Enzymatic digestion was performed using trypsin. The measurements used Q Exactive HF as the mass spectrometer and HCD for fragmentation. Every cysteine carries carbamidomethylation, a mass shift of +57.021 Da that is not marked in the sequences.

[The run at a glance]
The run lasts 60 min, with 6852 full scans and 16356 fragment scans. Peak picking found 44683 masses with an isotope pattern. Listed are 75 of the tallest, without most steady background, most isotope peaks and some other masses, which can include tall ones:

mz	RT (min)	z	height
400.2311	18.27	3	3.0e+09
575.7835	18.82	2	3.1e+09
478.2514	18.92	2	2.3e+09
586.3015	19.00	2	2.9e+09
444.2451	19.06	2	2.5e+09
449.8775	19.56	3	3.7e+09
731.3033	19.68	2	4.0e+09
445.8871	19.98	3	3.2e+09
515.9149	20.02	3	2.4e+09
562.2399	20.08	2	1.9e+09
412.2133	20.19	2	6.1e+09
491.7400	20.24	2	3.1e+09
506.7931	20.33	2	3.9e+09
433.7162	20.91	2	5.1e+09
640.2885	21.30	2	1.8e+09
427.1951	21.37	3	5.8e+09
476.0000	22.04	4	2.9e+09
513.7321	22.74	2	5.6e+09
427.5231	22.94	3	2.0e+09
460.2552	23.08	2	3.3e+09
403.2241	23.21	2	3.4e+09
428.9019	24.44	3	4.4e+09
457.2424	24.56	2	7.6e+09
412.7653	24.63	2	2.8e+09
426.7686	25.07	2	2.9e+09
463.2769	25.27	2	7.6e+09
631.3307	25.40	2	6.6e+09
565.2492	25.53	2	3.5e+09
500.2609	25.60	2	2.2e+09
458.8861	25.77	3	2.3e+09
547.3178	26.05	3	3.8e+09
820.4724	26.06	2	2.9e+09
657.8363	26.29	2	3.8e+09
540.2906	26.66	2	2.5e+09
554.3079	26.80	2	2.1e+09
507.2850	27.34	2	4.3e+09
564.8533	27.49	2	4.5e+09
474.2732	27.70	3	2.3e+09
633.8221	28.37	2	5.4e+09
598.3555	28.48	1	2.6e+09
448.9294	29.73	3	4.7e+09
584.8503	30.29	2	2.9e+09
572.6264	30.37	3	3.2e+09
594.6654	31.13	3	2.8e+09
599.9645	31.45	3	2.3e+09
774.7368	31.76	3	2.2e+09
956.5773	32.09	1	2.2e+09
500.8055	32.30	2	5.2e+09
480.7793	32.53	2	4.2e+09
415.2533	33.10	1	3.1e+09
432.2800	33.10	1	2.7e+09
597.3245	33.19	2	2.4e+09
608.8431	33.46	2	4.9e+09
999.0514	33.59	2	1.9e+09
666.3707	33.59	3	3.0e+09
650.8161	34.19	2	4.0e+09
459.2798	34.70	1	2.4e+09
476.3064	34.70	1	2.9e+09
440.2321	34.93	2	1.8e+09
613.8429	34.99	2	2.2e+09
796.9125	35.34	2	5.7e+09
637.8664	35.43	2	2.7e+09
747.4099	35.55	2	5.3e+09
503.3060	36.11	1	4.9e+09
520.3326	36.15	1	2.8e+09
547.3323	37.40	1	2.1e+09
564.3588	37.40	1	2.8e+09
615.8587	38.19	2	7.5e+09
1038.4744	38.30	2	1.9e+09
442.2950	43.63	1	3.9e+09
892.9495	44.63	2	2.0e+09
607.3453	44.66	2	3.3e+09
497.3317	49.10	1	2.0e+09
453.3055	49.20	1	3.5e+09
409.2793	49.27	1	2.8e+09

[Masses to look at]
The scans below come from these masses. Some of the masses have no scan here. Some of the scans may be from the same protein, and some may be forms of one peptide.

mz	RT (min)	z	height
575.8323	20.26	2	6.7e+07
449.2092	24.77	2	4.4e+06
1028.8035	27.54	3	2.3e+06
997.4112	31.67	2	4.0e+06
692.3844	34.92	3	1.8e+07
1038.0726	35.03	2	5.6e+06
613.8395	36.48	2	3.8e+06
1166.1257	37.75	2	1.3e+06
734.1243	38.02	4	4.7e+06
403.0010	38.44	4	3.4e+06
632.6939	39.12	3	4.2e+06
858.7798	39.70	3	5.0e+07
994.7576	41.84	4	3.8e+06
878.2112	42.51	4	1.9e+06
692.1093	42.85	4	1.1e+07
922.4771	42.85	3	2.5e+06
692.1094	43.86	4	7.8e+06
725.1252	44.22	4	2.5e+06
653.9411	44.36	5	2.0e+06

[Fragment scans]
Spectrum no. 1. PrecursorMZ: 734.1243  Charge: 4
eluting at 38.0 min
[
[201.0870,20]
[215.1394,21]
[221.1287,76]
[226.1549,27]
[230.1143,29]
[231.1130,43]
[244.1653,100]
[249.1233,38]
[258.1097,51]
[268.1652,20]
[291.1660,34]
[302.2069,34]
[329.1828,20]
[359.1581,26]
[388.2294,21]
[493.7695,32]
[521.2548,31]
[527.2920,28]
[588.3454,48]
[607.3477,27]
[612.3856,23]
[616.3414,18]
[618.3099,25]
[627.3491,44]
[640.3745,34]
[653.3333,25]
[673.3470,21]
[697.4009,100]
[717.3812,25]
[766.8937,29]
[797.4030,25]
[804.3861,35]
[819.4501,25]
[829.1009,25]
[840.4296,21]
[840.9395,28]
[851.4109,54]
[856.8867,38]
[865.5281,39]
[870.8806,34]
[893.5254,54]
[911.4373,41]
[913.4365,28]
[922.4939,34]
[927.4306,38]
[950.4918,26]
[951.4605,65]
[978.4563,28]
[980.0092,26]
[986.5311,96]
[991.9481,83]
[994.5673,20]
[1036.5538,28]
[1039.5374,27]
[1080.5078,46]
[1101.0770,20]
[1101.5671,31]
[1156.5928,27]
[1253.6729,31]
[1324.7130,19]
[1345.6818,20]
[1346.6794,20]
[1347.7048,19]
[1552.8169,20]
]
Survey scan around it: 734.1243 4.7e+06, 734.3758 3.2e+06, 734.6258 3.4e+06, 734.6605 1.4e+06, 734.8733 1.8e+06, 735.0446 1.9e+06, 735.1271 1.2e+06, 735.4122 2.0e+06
Explained peaks: a2 at 221.1287, internal-AEG at 258.1097, y11^2 at 627.3491, b2-H2O at 231.1130, y8 at 911.4373, b2 at 249.1233, y16^2 at 922.4939, y3 at 291.1660, y11 at 1253.6729, y5 at 521.2548, y18^2 at 1036.5538, y9 at 1039.5374, y20-NH3^2 at 1156.5928, internal-TAEG at 359.1581, y17^2 at 980.0092, y22^3 at 829.1009, y7 at 797.4030, y19^2 at 1101.0770, y14 at 1552.8169, y12 at 1324.7130
Potential peptides:
  FTAEGVQEIDYKDIATLKNYITESGK (99%)

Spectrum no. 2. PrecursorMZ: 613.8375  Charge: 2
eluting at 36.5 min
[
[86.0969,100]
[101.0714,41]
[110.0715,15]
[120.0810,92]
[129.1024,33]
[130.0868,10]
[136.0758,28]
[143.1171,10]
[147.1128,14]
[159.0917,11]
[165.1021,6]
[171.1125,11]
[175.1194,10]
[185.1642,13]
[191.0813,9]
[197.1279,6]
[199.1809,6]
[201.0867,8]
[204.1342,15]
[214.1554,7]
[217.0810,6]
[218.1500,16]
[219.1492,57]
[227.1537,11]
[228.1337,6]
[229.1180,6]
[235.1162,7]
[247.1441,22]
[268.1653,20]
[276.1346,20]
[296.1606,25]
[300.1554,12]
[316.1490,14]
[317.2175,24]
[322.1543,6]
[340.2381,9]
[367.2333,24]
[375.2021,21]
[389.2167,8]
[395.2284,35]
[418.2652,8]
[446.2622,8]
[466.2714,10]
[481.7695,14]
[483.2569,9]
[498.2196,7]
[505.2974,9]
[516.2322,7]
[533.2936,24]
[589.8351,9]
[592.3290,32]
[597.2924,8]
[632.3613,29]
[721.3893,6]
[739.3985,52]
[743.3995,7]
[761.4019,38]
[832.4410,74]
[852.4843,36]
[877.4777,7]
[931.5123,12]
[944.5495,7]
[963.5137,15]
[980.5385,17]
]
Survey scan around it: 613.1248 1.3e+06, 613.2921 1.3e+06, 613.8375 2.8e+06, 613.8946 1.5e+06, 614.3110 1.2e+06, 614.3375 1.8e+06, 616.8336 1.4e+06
Explained peaks: Imm-L/I at 86.0969, Imm-F at 120.0810, a2 at 219.1492, y7 at 739.3985, Imm-Q at 101.0714, y8 at 852.4843, y1-H2O at 129.1024, y6 at 592.3290, y3 at 317.2175, b2 at 247.1441, b3 at 375.2021, internal-FQ at 276.1346, y9 at 980.5385, y9-NH3 at 963.5137, y2 at 204.1342, y9-H2O^2 at 481.7695, y1 at 147.1128, internal-LG at 171.1125, y1-NH3 at 130.0868, internal-LG-CO at 143.1171, y5 at 505.2974, internal-FQL at 389.2167, y4 at 418.2652, y7-H2O at 721.3893
Potential peptides:
  VFQLFSSTLGK (90%)

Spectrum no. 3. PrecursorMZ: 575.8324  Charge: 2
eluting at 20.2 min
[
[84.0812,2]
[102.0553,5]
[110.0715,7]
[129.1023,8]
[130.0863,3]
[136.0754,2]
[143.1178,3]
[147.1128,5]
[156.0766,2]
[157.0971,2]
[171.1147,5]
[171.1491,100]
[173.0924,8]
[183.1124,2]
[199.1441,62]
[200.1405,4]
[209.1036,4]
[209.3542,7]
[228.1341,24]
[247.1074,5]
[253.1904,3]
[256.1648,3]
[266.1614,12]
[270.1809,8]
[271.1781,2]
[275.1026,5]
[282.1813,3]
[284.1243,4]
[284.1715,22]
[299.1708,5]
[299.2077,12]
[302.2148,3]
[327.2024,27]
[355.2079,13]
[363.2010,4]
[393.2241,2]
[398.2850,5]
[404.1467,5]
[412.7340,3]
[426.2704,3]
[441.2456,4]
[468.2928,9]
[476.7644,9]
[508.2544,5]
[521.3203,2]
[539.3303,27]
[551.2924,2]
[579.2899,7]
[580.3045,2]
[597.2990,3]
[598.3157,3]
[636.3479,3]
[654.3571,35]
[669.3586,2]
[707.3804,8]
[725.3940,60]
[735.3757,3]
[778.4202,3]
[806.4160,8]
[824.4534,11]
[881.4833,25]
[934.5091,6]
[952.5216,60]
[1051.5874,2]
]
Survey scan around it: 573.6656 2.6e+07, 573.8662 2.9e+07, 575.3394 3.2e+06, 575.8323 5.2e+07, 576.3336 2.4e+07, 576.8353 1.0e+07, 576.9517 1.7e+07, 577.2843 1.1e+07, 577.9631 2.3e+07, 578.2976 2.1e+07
Explained peaks: a2 at 171.1491, b2 at 199.1441, y10 at 952.5216, y6 at 654.3571, y9 at 881.4833, internal-AGV at 228.1341, y3 at 355.2079, y10^2 at 476.7644, y4 at 468.2928, y1-H2O at 129.1023, b3 at 270.1809, Imm-H at 110.0715, y10-H2O at 934.5091, internal-VAAG at 299.1708, Imm-E at 102.0553, internal-VA at 171.1147, y1 at 147.1128, y2-H2O at 200.1405, internal-HA at 209.1036, y9^2 at 441.2456, y6-H2O at 636.3479, y1-NH3 at 130.0863, internal-VA-CO at 143.1178, internal-GV at 157.0971, y5-NH3 at 580.3045, y11 at 1051.5874, Imm-K-NH3 at 84.0812
Potential peptides:
  VVAAGVGELHAK (60%)
  VVAGAVGELHAK (35%)
These differ by one swap of neighbours.

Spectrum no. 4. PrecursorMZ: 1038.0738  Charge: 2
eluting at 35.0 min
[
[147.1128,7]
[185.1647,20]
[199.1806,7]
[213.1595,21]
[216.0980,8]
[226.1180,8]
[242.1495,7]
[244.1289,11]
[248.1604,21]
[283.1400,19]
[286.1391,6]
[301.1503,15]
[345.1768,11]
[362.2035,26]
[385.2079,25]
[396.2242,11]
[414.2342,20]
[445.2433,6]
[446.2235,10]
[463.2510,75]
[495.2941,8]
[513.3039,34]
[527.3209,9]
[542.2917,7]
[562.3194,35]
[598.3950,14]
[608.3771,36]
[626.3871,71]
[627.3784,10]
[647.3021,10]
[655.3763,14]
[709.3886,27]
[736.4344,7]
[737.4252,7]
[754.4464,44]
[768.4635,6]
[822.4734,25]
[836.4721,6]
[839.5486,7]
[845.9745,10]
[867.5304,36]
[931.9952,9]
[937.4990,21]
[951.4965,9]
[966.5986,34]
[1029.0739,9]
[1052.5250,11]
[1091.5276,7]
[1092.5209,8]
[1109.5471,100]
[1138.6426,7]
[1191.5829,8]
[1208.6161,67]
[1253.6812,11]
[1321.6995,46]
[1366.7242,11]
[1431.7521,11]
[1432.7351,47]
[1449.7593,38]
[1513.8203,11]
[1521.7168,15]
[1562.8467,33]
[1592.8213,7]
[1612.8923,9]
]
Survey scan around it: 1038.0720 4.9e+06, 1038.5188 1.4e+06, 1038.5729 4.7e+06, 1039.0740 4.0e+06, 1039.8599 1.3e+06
Explained peaks: y10 at 1109.5471, y4 at 463.2510, b6 at 626.3871, y11 at 1208.6161, y13-NH3 at 1432.7351, y12 at 1321.6995, b7 at 754.4464, y13 at 1449.7593, b8 at 867.5304, b6-H2O at 608.3771, y5 at 562.3194, b9 at 966.5986, b5 at 513.3039, y14 at 1562.8467, y6 at 709.3886, y3 at 362.2035, b4 at 385.2079, y7 at 822.4734, y2 at 248.1604, b2 at 213.1595, y8 at 937.4990, internal-LGDK at 414.2342, a2 at 185.1647, internal-GDK at 301.1503, a6 at 598.3950, y13-H2O at 1431.7521, b14 at 1513.8203, b12 at 1253.6812, y9 at 1052.5250, y3-NH3 at 345.1768, internal-DK at 244.1289, y4-NH3 at 446.2235, y15^2 at 845.9745, y17^2 at 931.9952, b15 at 1612.8923, p-H2O^2 at 1029.0739, b5-H2O at 495.2941, y10-NH3 at 1092.5209, internal-TN at 216.0980, y11-NH3 at 1191.5829, y1 at 147.1128, b7-NH3 at 737.4252, internal-IQ at 242.1495, b7-H2O at 736.4344, b11 at 1138.6426, y10-H2O at 1091.5276, internal-LGD at 286.1391, y4-H2O at 445.2433
Potential peptides:
  VLGDKIQLVGDDLFVTNTK (99%)

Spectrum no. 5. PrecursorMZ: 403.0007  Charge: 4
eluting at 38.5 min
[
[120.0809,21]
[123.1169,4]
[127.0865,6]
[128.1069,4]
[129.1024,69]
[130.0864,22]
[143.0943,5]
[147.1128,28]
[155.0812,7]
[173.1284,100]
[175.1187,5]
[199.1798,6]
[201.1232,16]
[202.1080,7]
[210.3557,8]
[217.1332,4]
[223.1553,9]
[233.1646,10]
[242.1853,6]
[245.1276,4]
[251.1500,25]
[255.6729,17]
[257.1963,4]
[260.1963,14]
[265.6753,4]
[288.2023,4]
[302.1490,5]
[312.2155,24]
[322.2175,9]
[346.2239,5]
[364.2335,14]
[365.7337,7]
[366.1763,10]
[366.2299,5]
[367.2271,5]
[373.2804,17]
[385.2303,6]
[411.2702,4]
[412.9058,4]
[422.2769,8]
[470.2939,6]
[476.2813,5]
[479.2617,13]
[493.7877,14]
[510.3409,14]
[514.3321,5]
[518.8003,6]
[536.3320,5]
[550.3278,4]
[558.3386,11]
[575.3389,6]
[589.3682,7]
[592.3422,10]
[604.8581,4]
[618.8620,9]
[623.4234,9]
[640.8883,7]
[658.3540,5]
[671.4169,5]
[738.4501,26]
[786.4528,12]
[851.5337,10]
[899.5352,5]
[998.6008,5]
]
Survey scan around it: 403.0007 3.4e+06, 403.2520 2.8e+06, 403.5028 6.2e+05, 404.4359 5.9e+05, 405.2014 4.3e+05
Explained peaks: a2 at 173.1284, y1-H2O at 129.1024, y1 at 147.1128, y6 at 738.4501, internal-LH at 251.1500, y5^2 at 312.2155, y1-NH3 at 130.0864, Imm-F at 120.0809, y3 at 373.2804, y4^2 at 255.6729, b2 at 201.1232, y2 at 260.1963, b9^2 at 493.7877, y4 at 510.3409, internal-LHL at 364.2335, internal-IDLH at 479.2617, y7 at 851.5337, internal-DLH at 366.1763, y5 at 623.4234, internal-LH-CO at 223.1553, b11^2 at 618.8620, internal-GP at 155.0812, y11^2 at 640.8883, internal-GP-CO at 127.0865, y12^3 at 470.2939, y2-H2O at 242.1853, internal-GPF at 302.1490, b5 at 514.3321, y8 at 998.6008, b10^2 at 550.3278, internal-KKGP at 411.2702, internal-PF-CO at 217.1332, internal-KK at 257.1963, b11^3 at 412.9058, internal-PF at 245.1276
Potential peptides:
  SLKKGPFIDLHLLK (99%)

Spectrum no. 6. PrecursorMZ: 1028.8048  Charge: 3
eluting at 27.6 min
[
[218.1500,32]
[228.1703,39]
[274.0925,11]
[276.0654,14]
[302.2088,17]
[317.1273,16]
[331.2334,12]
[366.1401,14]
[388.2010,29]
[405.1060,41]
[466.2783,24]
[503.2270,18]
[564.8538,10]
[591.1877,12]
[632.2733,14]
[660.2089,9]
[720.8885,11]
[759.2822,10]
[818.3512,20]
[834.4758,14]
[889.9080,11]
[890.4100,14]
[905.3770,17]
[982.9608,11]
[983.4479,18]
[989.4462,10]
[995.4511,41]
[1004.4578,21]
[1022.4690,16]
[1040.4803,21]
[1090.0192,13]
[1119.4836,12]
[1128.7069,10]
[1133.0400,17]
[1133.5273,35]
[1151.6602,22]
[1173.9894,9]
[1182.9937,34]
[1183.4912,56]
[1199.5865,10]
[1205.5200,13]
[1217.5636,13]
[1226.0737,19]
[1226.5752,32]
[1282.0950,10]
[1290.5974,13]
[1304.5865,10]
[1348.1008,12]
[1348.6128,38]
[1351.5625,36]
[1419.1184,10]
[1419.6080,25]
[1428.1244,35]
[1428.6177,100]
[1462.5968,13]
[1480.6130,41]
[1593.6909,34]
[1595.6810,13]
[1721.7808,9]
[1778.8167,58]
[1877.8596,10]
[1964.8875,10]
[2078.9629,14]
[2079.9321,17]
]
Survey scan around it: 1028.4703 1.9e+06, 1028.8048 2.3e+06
Explained peaks: y17-H2O^2 at 995.4511, y17^2 at 1004.4578, p-H2O^3 at 1022.4690, y18 at 2078.9629
Potential peptides:
  TAEDAQ(+0.98)QFLAIADDLFGADWADSRHYR at M+1 (15%)
  TAEDAQQ(+0.98)FLAIADDLFGADWADSRHYR at M+1 (15%)
  other (70%)

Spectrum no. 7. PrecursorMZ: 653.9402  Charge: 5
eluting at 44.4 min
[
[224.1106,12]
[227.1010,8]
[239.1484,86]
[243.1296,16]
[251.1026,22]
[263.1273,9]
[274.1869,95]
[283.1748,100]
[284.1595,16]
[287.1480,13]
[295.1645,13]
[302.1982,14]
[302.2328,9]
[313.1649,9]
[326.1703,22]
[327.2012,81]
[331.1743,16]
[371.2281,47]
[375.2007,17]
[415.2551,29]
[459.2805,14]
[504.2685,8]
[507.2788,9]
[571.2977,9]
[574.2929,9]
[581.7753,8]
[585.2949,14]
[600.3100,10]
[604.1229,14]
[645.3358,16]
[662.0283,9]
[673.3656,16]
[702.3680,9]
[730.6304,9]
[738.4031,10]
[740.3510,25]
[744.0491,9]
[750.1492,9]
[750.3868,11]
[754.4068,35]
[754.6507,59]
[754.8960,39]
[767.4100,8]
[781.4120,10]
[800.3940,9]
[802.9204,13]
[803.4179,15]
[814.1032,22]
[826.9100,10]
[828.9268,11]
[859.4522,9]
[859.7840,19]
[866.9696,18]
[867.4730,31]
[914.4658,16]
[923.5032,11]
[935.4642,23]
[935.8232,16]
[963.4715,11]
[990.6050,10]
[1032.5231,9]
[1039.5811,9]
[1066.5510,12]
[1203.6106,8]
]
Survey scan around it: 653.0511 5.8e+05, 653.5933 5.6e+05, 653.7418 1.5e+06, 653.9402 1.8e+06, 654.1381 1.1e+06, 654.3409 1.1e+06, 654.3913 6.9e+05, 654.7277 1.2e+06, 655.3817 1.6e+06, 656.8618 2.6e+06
Explained peaks: y2 at 274.1869, internal-LKE at 371.2281, y15^2 iso1 at 867.4730, y21^3 at 814.1032, internal-PLD at 326.1703, b2 at 251.1026, y22^3 at 859.7840, y15^2 at 866.9696, y24^3 at 935.8232, y4-H2O^2 at 243.1296, y6 at 673.3656, y14^2 iso1 at 803.4179, y14^2 at 802.9204, y16^2 at 923.5032, y13^2 at 738.4031, y5 at 574.2929
Potential peptides:
  SYPLDIHS(+27.99)VQDHLKELADRYAIVANDVR (30%)
  other (70%)

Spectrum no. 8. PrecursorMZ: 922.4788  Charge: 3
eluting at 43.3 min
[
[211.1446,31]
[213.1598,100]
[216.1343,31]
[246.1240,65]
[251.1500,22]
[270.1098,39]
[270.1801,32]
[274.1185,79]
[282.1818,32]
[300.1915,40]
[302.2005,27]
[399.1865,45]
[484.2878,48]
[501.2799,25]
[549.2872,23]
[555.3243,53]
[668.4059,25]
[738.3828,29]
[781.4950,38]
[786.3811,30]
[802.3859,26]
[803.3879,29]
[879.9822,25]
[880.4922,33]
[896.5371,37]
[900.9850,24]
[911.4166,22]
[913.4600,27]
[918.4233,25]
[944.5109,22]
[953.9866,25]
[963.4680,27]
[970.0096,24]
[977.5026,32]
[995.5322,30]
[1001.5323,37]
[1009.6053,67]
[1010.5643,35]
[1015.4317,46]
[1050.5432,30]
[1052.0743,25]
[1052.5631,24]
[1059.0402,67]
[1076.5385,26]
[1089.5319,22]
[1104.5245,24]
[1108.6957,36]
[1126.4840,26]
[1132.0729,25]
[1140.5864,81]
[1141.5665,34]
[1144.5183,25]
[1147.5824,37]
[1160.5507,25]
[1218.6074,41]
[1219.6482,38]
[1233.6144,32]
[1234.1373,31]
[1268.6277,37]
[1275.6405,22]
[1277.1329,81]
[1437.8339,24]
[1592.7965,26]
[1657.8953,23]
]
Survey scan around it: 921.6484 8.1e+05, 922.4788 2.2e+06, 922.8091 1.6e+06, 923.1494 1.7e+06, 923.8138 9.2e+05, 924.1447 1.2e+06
Explained peaks: b2 at 213.1598, y22^2 at 1277.1329, y20^2 at 1140.5864, internal-SW at 274.1185, y9 at 1009.6053, y19^2 at 1059.0402, internal-SW-CO at 246.1240, y5 at 555.3243, y4 at 484.2878, b3 at 300.1915, y7 at 781.4950, y18^2 at 1001.5323, y22-NH3^2 at 1268.6277, b20^2 at 1141.5665, y21^2 at 1233.6144, b3-H2O at 282.1818, y2-H2O at 216.1343, y19-NH3^2 at 1050.5432, y6 at 668.4059, y20-NH3^2 at 1132.0729, y16^2 at 879.9822, y13 at 1437.8339, y17^2 at 944.5109, internal-HI at 251.1500
Potential peptides:
  LVSWYDNETGYSNKVLDLIAHISK (99%)

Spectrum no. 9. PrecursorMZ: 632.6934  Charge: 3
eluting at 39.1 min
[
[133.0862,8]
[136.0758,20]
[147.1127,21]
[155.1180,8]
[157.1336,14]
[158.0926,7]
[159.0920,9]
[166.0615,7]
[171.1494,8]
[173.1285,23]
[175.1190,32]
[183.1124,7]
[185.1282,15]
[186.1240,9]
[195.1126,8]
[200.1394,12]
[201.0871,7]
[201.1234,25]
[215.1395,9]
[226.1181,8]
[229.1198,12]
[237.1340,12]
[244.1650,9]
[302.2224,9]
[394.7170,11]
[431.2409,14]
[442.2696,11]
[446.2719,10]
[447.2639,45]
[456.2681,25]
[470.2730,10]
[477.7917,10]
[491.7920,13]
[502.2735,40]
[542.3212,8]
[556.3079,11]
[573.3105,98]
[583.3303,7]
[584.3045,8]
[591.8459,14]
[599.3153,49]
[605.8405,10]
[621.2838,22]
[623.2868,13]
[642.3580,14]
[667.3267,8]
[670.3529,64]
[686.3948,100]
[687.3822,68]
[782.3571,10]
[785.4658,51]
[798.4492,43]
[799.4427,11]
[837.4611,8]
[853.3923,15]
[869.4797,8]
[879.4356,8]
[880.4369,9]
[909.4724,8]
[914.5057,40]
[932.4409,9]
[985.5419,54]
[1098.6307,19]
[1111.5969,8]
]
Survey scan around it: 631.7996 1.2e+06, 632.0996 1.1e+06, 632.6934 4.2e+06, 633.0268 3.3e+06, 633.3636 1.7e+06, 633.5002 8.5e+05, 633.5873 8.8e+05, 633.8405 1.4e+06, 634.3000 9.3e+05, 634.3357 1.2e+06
Explained peaks: no assignments
Potential peptides: unassigned

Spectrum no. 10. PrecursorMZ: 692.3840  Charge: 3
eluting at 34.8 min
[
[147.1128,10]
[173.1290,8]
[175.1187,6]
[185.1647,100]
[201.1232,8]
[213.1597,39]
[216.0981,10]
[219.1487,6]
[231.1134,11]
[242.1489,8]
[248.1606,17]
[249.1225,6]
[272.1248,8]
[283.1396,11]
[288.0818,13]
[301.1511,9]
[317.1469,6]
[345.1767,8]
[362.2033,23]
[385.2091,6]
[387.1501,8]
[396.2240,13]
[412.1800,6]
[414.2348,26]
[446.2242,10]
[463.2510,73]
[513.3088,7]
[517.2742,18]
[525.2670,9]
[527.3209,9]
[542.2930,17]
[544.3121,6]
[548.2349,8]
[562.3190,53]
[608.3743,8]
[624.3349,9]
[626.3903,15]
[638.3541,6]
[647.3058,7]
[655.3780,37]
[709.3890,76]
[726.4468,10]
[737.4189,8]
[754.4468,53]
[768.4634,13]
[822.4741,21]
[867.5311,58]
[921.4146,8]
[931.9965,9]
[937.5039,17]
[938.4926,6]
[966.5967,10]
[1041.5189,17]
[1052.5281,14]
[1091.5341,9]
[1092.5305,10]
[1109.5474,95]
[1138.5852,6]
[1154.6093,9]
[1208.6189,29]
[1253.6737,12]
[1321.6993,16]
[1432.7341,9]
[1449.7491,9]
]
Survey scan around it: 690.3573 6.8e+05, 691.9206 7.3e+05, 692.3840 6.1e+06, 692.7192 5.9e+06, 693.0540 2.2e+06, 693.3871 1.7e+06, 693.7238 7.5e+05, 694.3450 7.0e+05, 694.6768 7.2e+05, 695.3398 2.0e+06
The same neutral mass as scan 4, at another charge and at about the same time. Shared peaks include that scan's y7, y8, y9, y10, y11, y12, y13 and y17^2.
Explained peaks: a2 at 185.1647, y10 at 1109.5474, y6 at 709.3890, y4 at 463.2510, b8 at 867.5311, b7 at 754.4468, y5 at 562.3190, b2 at 213.1597, y11 at 1208.6189, internal-LGDK at 414.2348, y3 at 362.2033, y7 at 822.4741, y8 at 937.5039, y2 at 248.1606, y12 at 1321.6993, b6 at 626.3903, y9 at 1052.5281, internal-GDD at 288.0818, b12 at 1253.6737, y10-NH3 at 1092.5305, y1 at 147.1128, y4-NH3 at 446.2242, a7 at 726.4468, internal-TN at 216.0981, b9 at 966.5967, y13-NH3 at 1432.7341, y10-H2O at 1091.5341, internal-GDK at 301.1511, y17^2 at 931.9965, y13 at 1449.7491, internal-IQ at 242.1489, y3-NH3 at 345.1767, internal-VGD at 272.1248, b7-NH3 at 737.4189, internal-VT at 201.1232, internal-VGDD at 387.1501, b6-H2O at 608.3743, internal-VT-CO at 173.1290, b5 at 513.3088, y5-H2O at 544.3121, b4 at 385.2091, internal-TNT at 317.1469
Potential peptides:
  VLGDKIQLVGDDLFVTNTK (99%)

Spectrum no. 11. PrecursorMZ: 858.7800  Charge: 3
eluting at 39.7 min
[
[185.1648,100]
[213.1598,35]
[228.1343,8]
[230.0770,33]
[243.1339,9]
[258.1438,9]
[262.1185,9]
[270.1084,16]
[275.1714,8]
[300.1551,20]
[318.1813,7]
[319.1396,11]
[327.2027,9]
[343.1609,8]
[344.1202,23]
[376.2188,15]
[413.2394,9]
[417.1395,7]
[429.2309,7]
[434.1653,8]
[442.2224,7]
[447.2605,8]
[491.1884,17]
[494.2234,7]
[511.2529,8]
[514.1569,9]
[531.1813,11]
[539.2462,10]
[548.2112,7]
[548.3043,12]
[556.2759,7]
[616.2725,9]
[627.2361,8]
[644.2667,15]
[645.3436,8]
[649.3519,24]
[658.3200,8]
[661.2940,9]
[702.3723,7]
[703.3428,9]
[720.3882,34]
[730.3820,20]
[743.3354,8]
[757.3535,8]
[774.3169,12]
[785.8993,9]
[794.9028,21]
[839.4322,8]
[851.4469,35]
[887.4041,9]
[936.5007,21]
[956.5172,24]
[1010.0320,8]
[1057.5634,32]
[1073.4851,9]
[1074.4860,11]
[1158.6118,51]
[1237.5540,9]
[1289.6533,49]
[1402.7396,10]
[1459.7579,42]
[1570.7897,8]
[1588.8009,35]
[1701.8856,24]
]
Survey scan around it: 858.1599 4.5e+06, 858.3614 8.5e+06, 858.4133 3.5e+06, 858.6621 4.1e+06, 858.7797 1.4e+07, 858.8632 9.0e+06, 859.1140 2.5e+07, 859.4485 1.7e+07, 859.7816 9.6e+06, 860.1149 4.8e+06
Explained peaks: no assignments
Potential peptides: unassigned

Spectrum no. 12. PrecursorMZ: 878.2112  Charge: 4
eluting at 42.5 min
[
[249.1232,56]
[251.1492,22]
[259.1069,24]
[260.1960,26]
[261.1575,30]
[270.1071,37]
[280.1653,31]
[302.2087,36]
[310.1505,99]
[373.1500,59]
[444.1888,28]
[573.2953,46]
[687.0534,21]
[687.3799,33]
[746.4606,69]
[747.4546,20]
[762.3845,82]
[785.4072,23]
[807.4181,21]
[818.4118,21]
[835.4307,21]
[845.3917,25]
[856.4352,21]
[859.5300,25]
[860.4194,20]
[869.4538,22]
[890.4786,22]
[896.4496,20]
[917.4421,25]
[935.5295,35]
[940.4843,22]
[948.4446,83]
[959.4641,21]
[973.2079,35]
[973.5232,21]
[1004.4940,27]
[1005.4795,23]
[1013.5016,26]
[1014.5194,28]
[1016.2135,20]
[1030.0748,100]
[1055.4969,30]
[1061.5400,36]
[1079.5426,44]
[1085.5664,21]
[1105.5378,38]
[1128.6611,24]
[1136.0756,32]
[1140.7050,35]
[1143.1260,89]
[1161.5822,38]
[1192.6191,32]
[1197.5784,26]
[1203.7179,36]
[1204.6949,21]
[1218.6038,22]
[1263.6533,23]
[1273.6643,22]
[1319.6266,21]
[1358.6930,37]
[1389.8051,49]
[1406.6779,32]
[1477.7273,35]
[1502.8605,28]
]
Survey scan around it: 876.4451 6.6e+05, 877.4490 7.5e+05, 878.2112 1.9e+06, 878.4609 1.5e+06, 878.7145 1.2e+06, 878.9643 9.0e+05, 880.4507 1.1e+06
Explained peaks: no assignments
Potential peptides: unassigned

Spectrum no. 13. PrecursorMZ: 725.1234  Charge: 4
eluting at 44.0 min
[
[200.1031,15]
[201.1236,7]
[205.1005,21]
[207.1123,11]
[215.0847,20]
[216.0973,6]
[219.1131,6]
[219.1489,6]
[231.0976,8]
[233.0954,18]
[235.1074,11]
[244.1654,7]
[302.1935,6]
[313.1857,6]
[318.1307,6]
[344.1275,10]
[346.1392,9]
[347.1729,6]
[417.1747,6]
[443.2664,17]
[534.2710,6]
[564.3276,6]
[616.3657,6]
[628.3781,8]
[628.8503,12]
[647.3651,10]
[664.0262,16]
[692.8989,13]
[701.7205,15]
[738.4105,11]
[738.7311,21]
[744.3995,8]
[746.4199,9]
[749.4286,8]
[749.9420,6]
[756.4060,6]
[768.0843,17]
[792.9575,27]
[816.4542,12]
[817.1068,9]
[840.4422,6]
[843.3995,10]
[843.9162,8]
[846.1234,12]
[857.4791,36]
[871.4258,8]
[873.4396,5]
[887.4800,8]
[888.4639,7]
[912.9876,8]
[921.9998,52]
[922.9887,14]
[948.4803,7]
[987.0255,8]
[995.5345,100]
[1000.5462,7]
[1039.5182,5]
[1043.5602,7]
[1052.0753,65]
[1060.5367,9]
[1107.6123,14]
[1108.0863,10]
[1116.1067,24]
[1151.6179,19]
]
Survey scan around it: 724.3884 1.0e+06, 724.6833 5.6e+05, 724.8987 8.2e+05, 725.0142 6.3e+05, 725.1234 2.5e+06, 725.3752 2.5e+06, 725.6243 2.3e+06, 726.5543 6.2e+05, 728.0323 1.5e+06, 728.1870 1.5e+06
Explained peaks: y17^2 at 995.5345, y18^2 at 1052.0753, y16^2 at 921.9998, y15^2 at 857.4791, y14^2 at 792.9575, y19^2 at 1116.1067, a2 at 205.1005, b2-H2O at 215.0847, y20^2 at 1151.6179, b2 at 233.0954, y20^3 at 768.0843, y8^2 at 443.2664, y17^3 at 664.0262, y18^3 at 701.7205, internal-AQ at 200.1031, y12^2 at 692.8989, y11^2 at 628.8503, y22^3 at 846.1234, internal-SF at 235.1074, internal-SF-CO at 207.1123, b3-H2O at 344.1275, y21^3 at 817.1068, y6 at 628.3781, y19^3 at 744.3995, internal-TE at 231.0976, y16-H2O^2 at 912.9876, y17-NH3^2 at 987.0255, internal-SL at 201.1236, y18-NH3^2 at 1043.5602, internal-AQL at 313.1857, internal-FA at 219.1131, y10^2 at 564.3276, internal-FAQ at 347.1729, internal-TES at 318.1307
Potential peptides:
  MTESFAQLFEESLKT(+27.99)IETRPGSIVR (85%)
  other (15%)

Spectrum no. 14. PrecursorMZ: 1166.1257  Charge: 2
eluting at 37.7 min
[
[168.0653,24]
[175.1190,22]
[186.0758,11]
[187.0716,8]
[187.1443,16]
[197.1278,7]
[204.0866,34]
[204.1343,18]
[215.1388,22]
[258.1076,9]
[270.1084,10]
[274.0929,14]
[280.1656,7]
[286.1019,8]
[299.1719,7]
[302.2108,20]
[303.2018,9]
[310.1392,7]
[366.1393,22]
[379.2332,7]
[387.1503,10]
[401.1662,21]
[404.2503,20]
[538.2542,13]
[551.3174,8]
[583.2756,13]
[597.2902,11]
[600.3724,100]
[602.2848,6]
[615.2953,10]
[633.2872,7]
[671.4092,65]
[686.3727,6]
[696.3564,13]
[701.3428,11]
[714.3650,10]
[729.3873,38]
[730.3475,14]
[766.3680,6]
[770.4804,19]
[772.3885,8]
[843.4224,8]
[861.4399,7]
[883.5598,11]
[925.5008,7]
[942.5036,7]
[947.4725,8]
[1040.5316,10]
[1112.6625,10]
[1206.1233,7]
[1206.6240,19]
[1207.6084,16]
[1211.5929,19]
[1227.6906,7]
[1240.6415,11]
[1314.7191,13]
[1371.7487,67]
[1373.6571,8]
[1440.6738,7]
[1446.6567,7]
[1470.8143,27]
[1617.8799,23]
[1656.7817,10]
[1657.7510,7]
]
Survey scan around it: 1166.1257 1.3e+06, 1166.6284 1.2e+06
Explained peaks: y14 at 1371.7487, y15 at 1470.8143, y16 at 1617.8799, b2 at 215.1388, internal-IGDD at 401.1662, y2 at 204.1343, a2 at 187.1443, y13 at 1314.7191, b7-H2O at 696.3564, b6-H2O at 597.2902, internal-GDDV at 387.1503, b6 at 615.2953, y11 at 1112.6625, b7 at 714.3650, b8-H2O at 843.4224, b8 at 861.4399, y12 at 1227.6906, b2-H2O at 197.1278, y14^2 at 686.3727
Potential peptides:
  TIIGDDVFVGSDSQLVAPVTIGK (90%)

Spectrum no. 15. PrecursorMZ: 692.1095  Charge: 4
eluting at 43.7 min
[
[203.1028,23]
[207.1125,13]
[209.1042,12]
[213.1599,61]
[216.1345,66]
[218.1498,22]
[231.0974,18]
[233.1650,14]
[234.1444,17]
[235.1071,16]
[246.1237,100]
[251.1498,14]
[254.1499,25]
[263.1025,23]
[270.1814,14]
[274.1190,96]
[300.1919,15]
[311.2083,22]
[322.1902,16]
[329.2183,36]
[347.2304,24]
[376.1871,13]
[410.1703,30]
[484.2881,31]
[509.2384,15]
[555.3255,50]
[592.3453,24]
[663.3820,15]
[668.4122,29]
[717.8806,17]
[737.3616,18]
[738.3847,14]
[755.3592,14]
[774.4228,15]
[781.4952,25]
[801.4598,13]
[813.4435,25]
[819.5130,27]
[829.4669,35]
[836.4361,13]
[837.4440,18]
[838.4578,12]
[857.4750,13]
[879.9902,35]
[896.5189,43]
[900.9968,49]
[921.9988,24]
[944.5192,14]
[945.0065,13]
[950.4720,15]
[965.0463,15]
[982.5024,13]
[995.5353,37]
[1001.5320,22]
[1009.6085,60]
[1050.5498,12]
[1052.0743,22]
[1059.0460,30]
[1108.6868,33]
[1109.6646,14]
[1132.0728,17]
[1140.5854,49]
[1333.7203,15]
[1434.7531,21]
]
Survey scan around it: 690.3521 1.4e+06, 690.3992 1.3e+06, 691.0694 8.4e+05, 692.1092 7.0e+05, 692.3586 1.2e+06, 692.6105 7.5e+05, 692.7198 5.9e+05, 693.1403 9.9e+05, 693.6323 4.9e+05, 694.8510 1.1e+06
The same neutral mass as scan 8, in a different charge state and at about the same time. Recurring here: that scan's y6, y7, y9, y16^2, y17^2, y18^2, y19^2 and y20^2.
Explained peaks: internal-SW-CO at 246.1237, internal-SW at 274.1190, y2-H2O at 216.1345, b2 at 213.1599, y9 at 1009.6085, y5 at 555.3255, y20^2 at 1140.5854, y8 at 896.5189, y3-H2O at 329.2183, y16^2 at 879.9902, y15^2 at 829.4669, y10 at 1108.6868, y4 at 484.2881, y19^2 at 1059.0460, y6 at 668.4122, y7 at 781.4952, y3 at 347.2304, internal-ET-CO at 203.1028, y18^2 at 1001.5320, internal-ET at 231.0974, y2 at 234.1444, y20-NH3^2 at 1132.0728, internal-IAH at 322.1902, b3 at 300.1919, y17^2 at 944.5192, internal-HI at 251.1498, internal-AH at 209.1042
Potential peptides:
  LVSWYDNETGYSNKVLDLIAHISK (99%)

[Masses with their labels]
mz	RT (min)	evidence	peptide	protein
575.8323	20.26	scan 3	VVAAGVGELHAK (uncertain)	-
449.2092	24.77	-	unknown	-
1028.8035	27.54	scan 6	TAEDAQ(+0.98)QFLAIADDLFGADWADSRHYR at M+1 (only a guess)	-
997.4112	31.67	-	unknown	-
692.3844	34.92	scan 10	VLGDKIQLVGDDLFVTNTK	-
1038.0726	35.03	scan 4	VLGDKIQLVGDDLFVTNTK	-
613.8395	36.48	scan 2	VFQLFSSTLGK	Serotransferrin (A0A452RUE7)
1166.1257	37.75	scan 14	TIIGDDVFVGSDSQLVAPVTIGK	-
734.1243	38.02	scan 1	FTAEGVQEIDYKDIATLKNYITESGK	-
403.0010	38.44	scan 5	SLKKGPFIDLHLLK	-
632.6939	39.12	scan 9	unknown	-
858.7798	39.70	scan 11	unknown	-
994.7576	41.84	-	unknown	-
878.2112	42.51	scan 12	unknown	-
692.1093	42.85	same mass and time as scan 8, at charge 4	LVSWYDNETGYSNKVLDLIAHISK	-
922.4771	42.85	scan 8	LVSWYDNETGYSNKVLDLIAHISK	-
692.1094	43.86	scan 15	LVSWYDNETGYSNKVLDLIAHISK	-
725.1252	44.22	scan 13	MTESFAQLFEESLKT(+27.99)IETRPGSIVR	-
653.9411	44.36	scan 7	SYPLDIHS(+27.99)VQDHLKELADRYAIVANDVR (only a guess)	-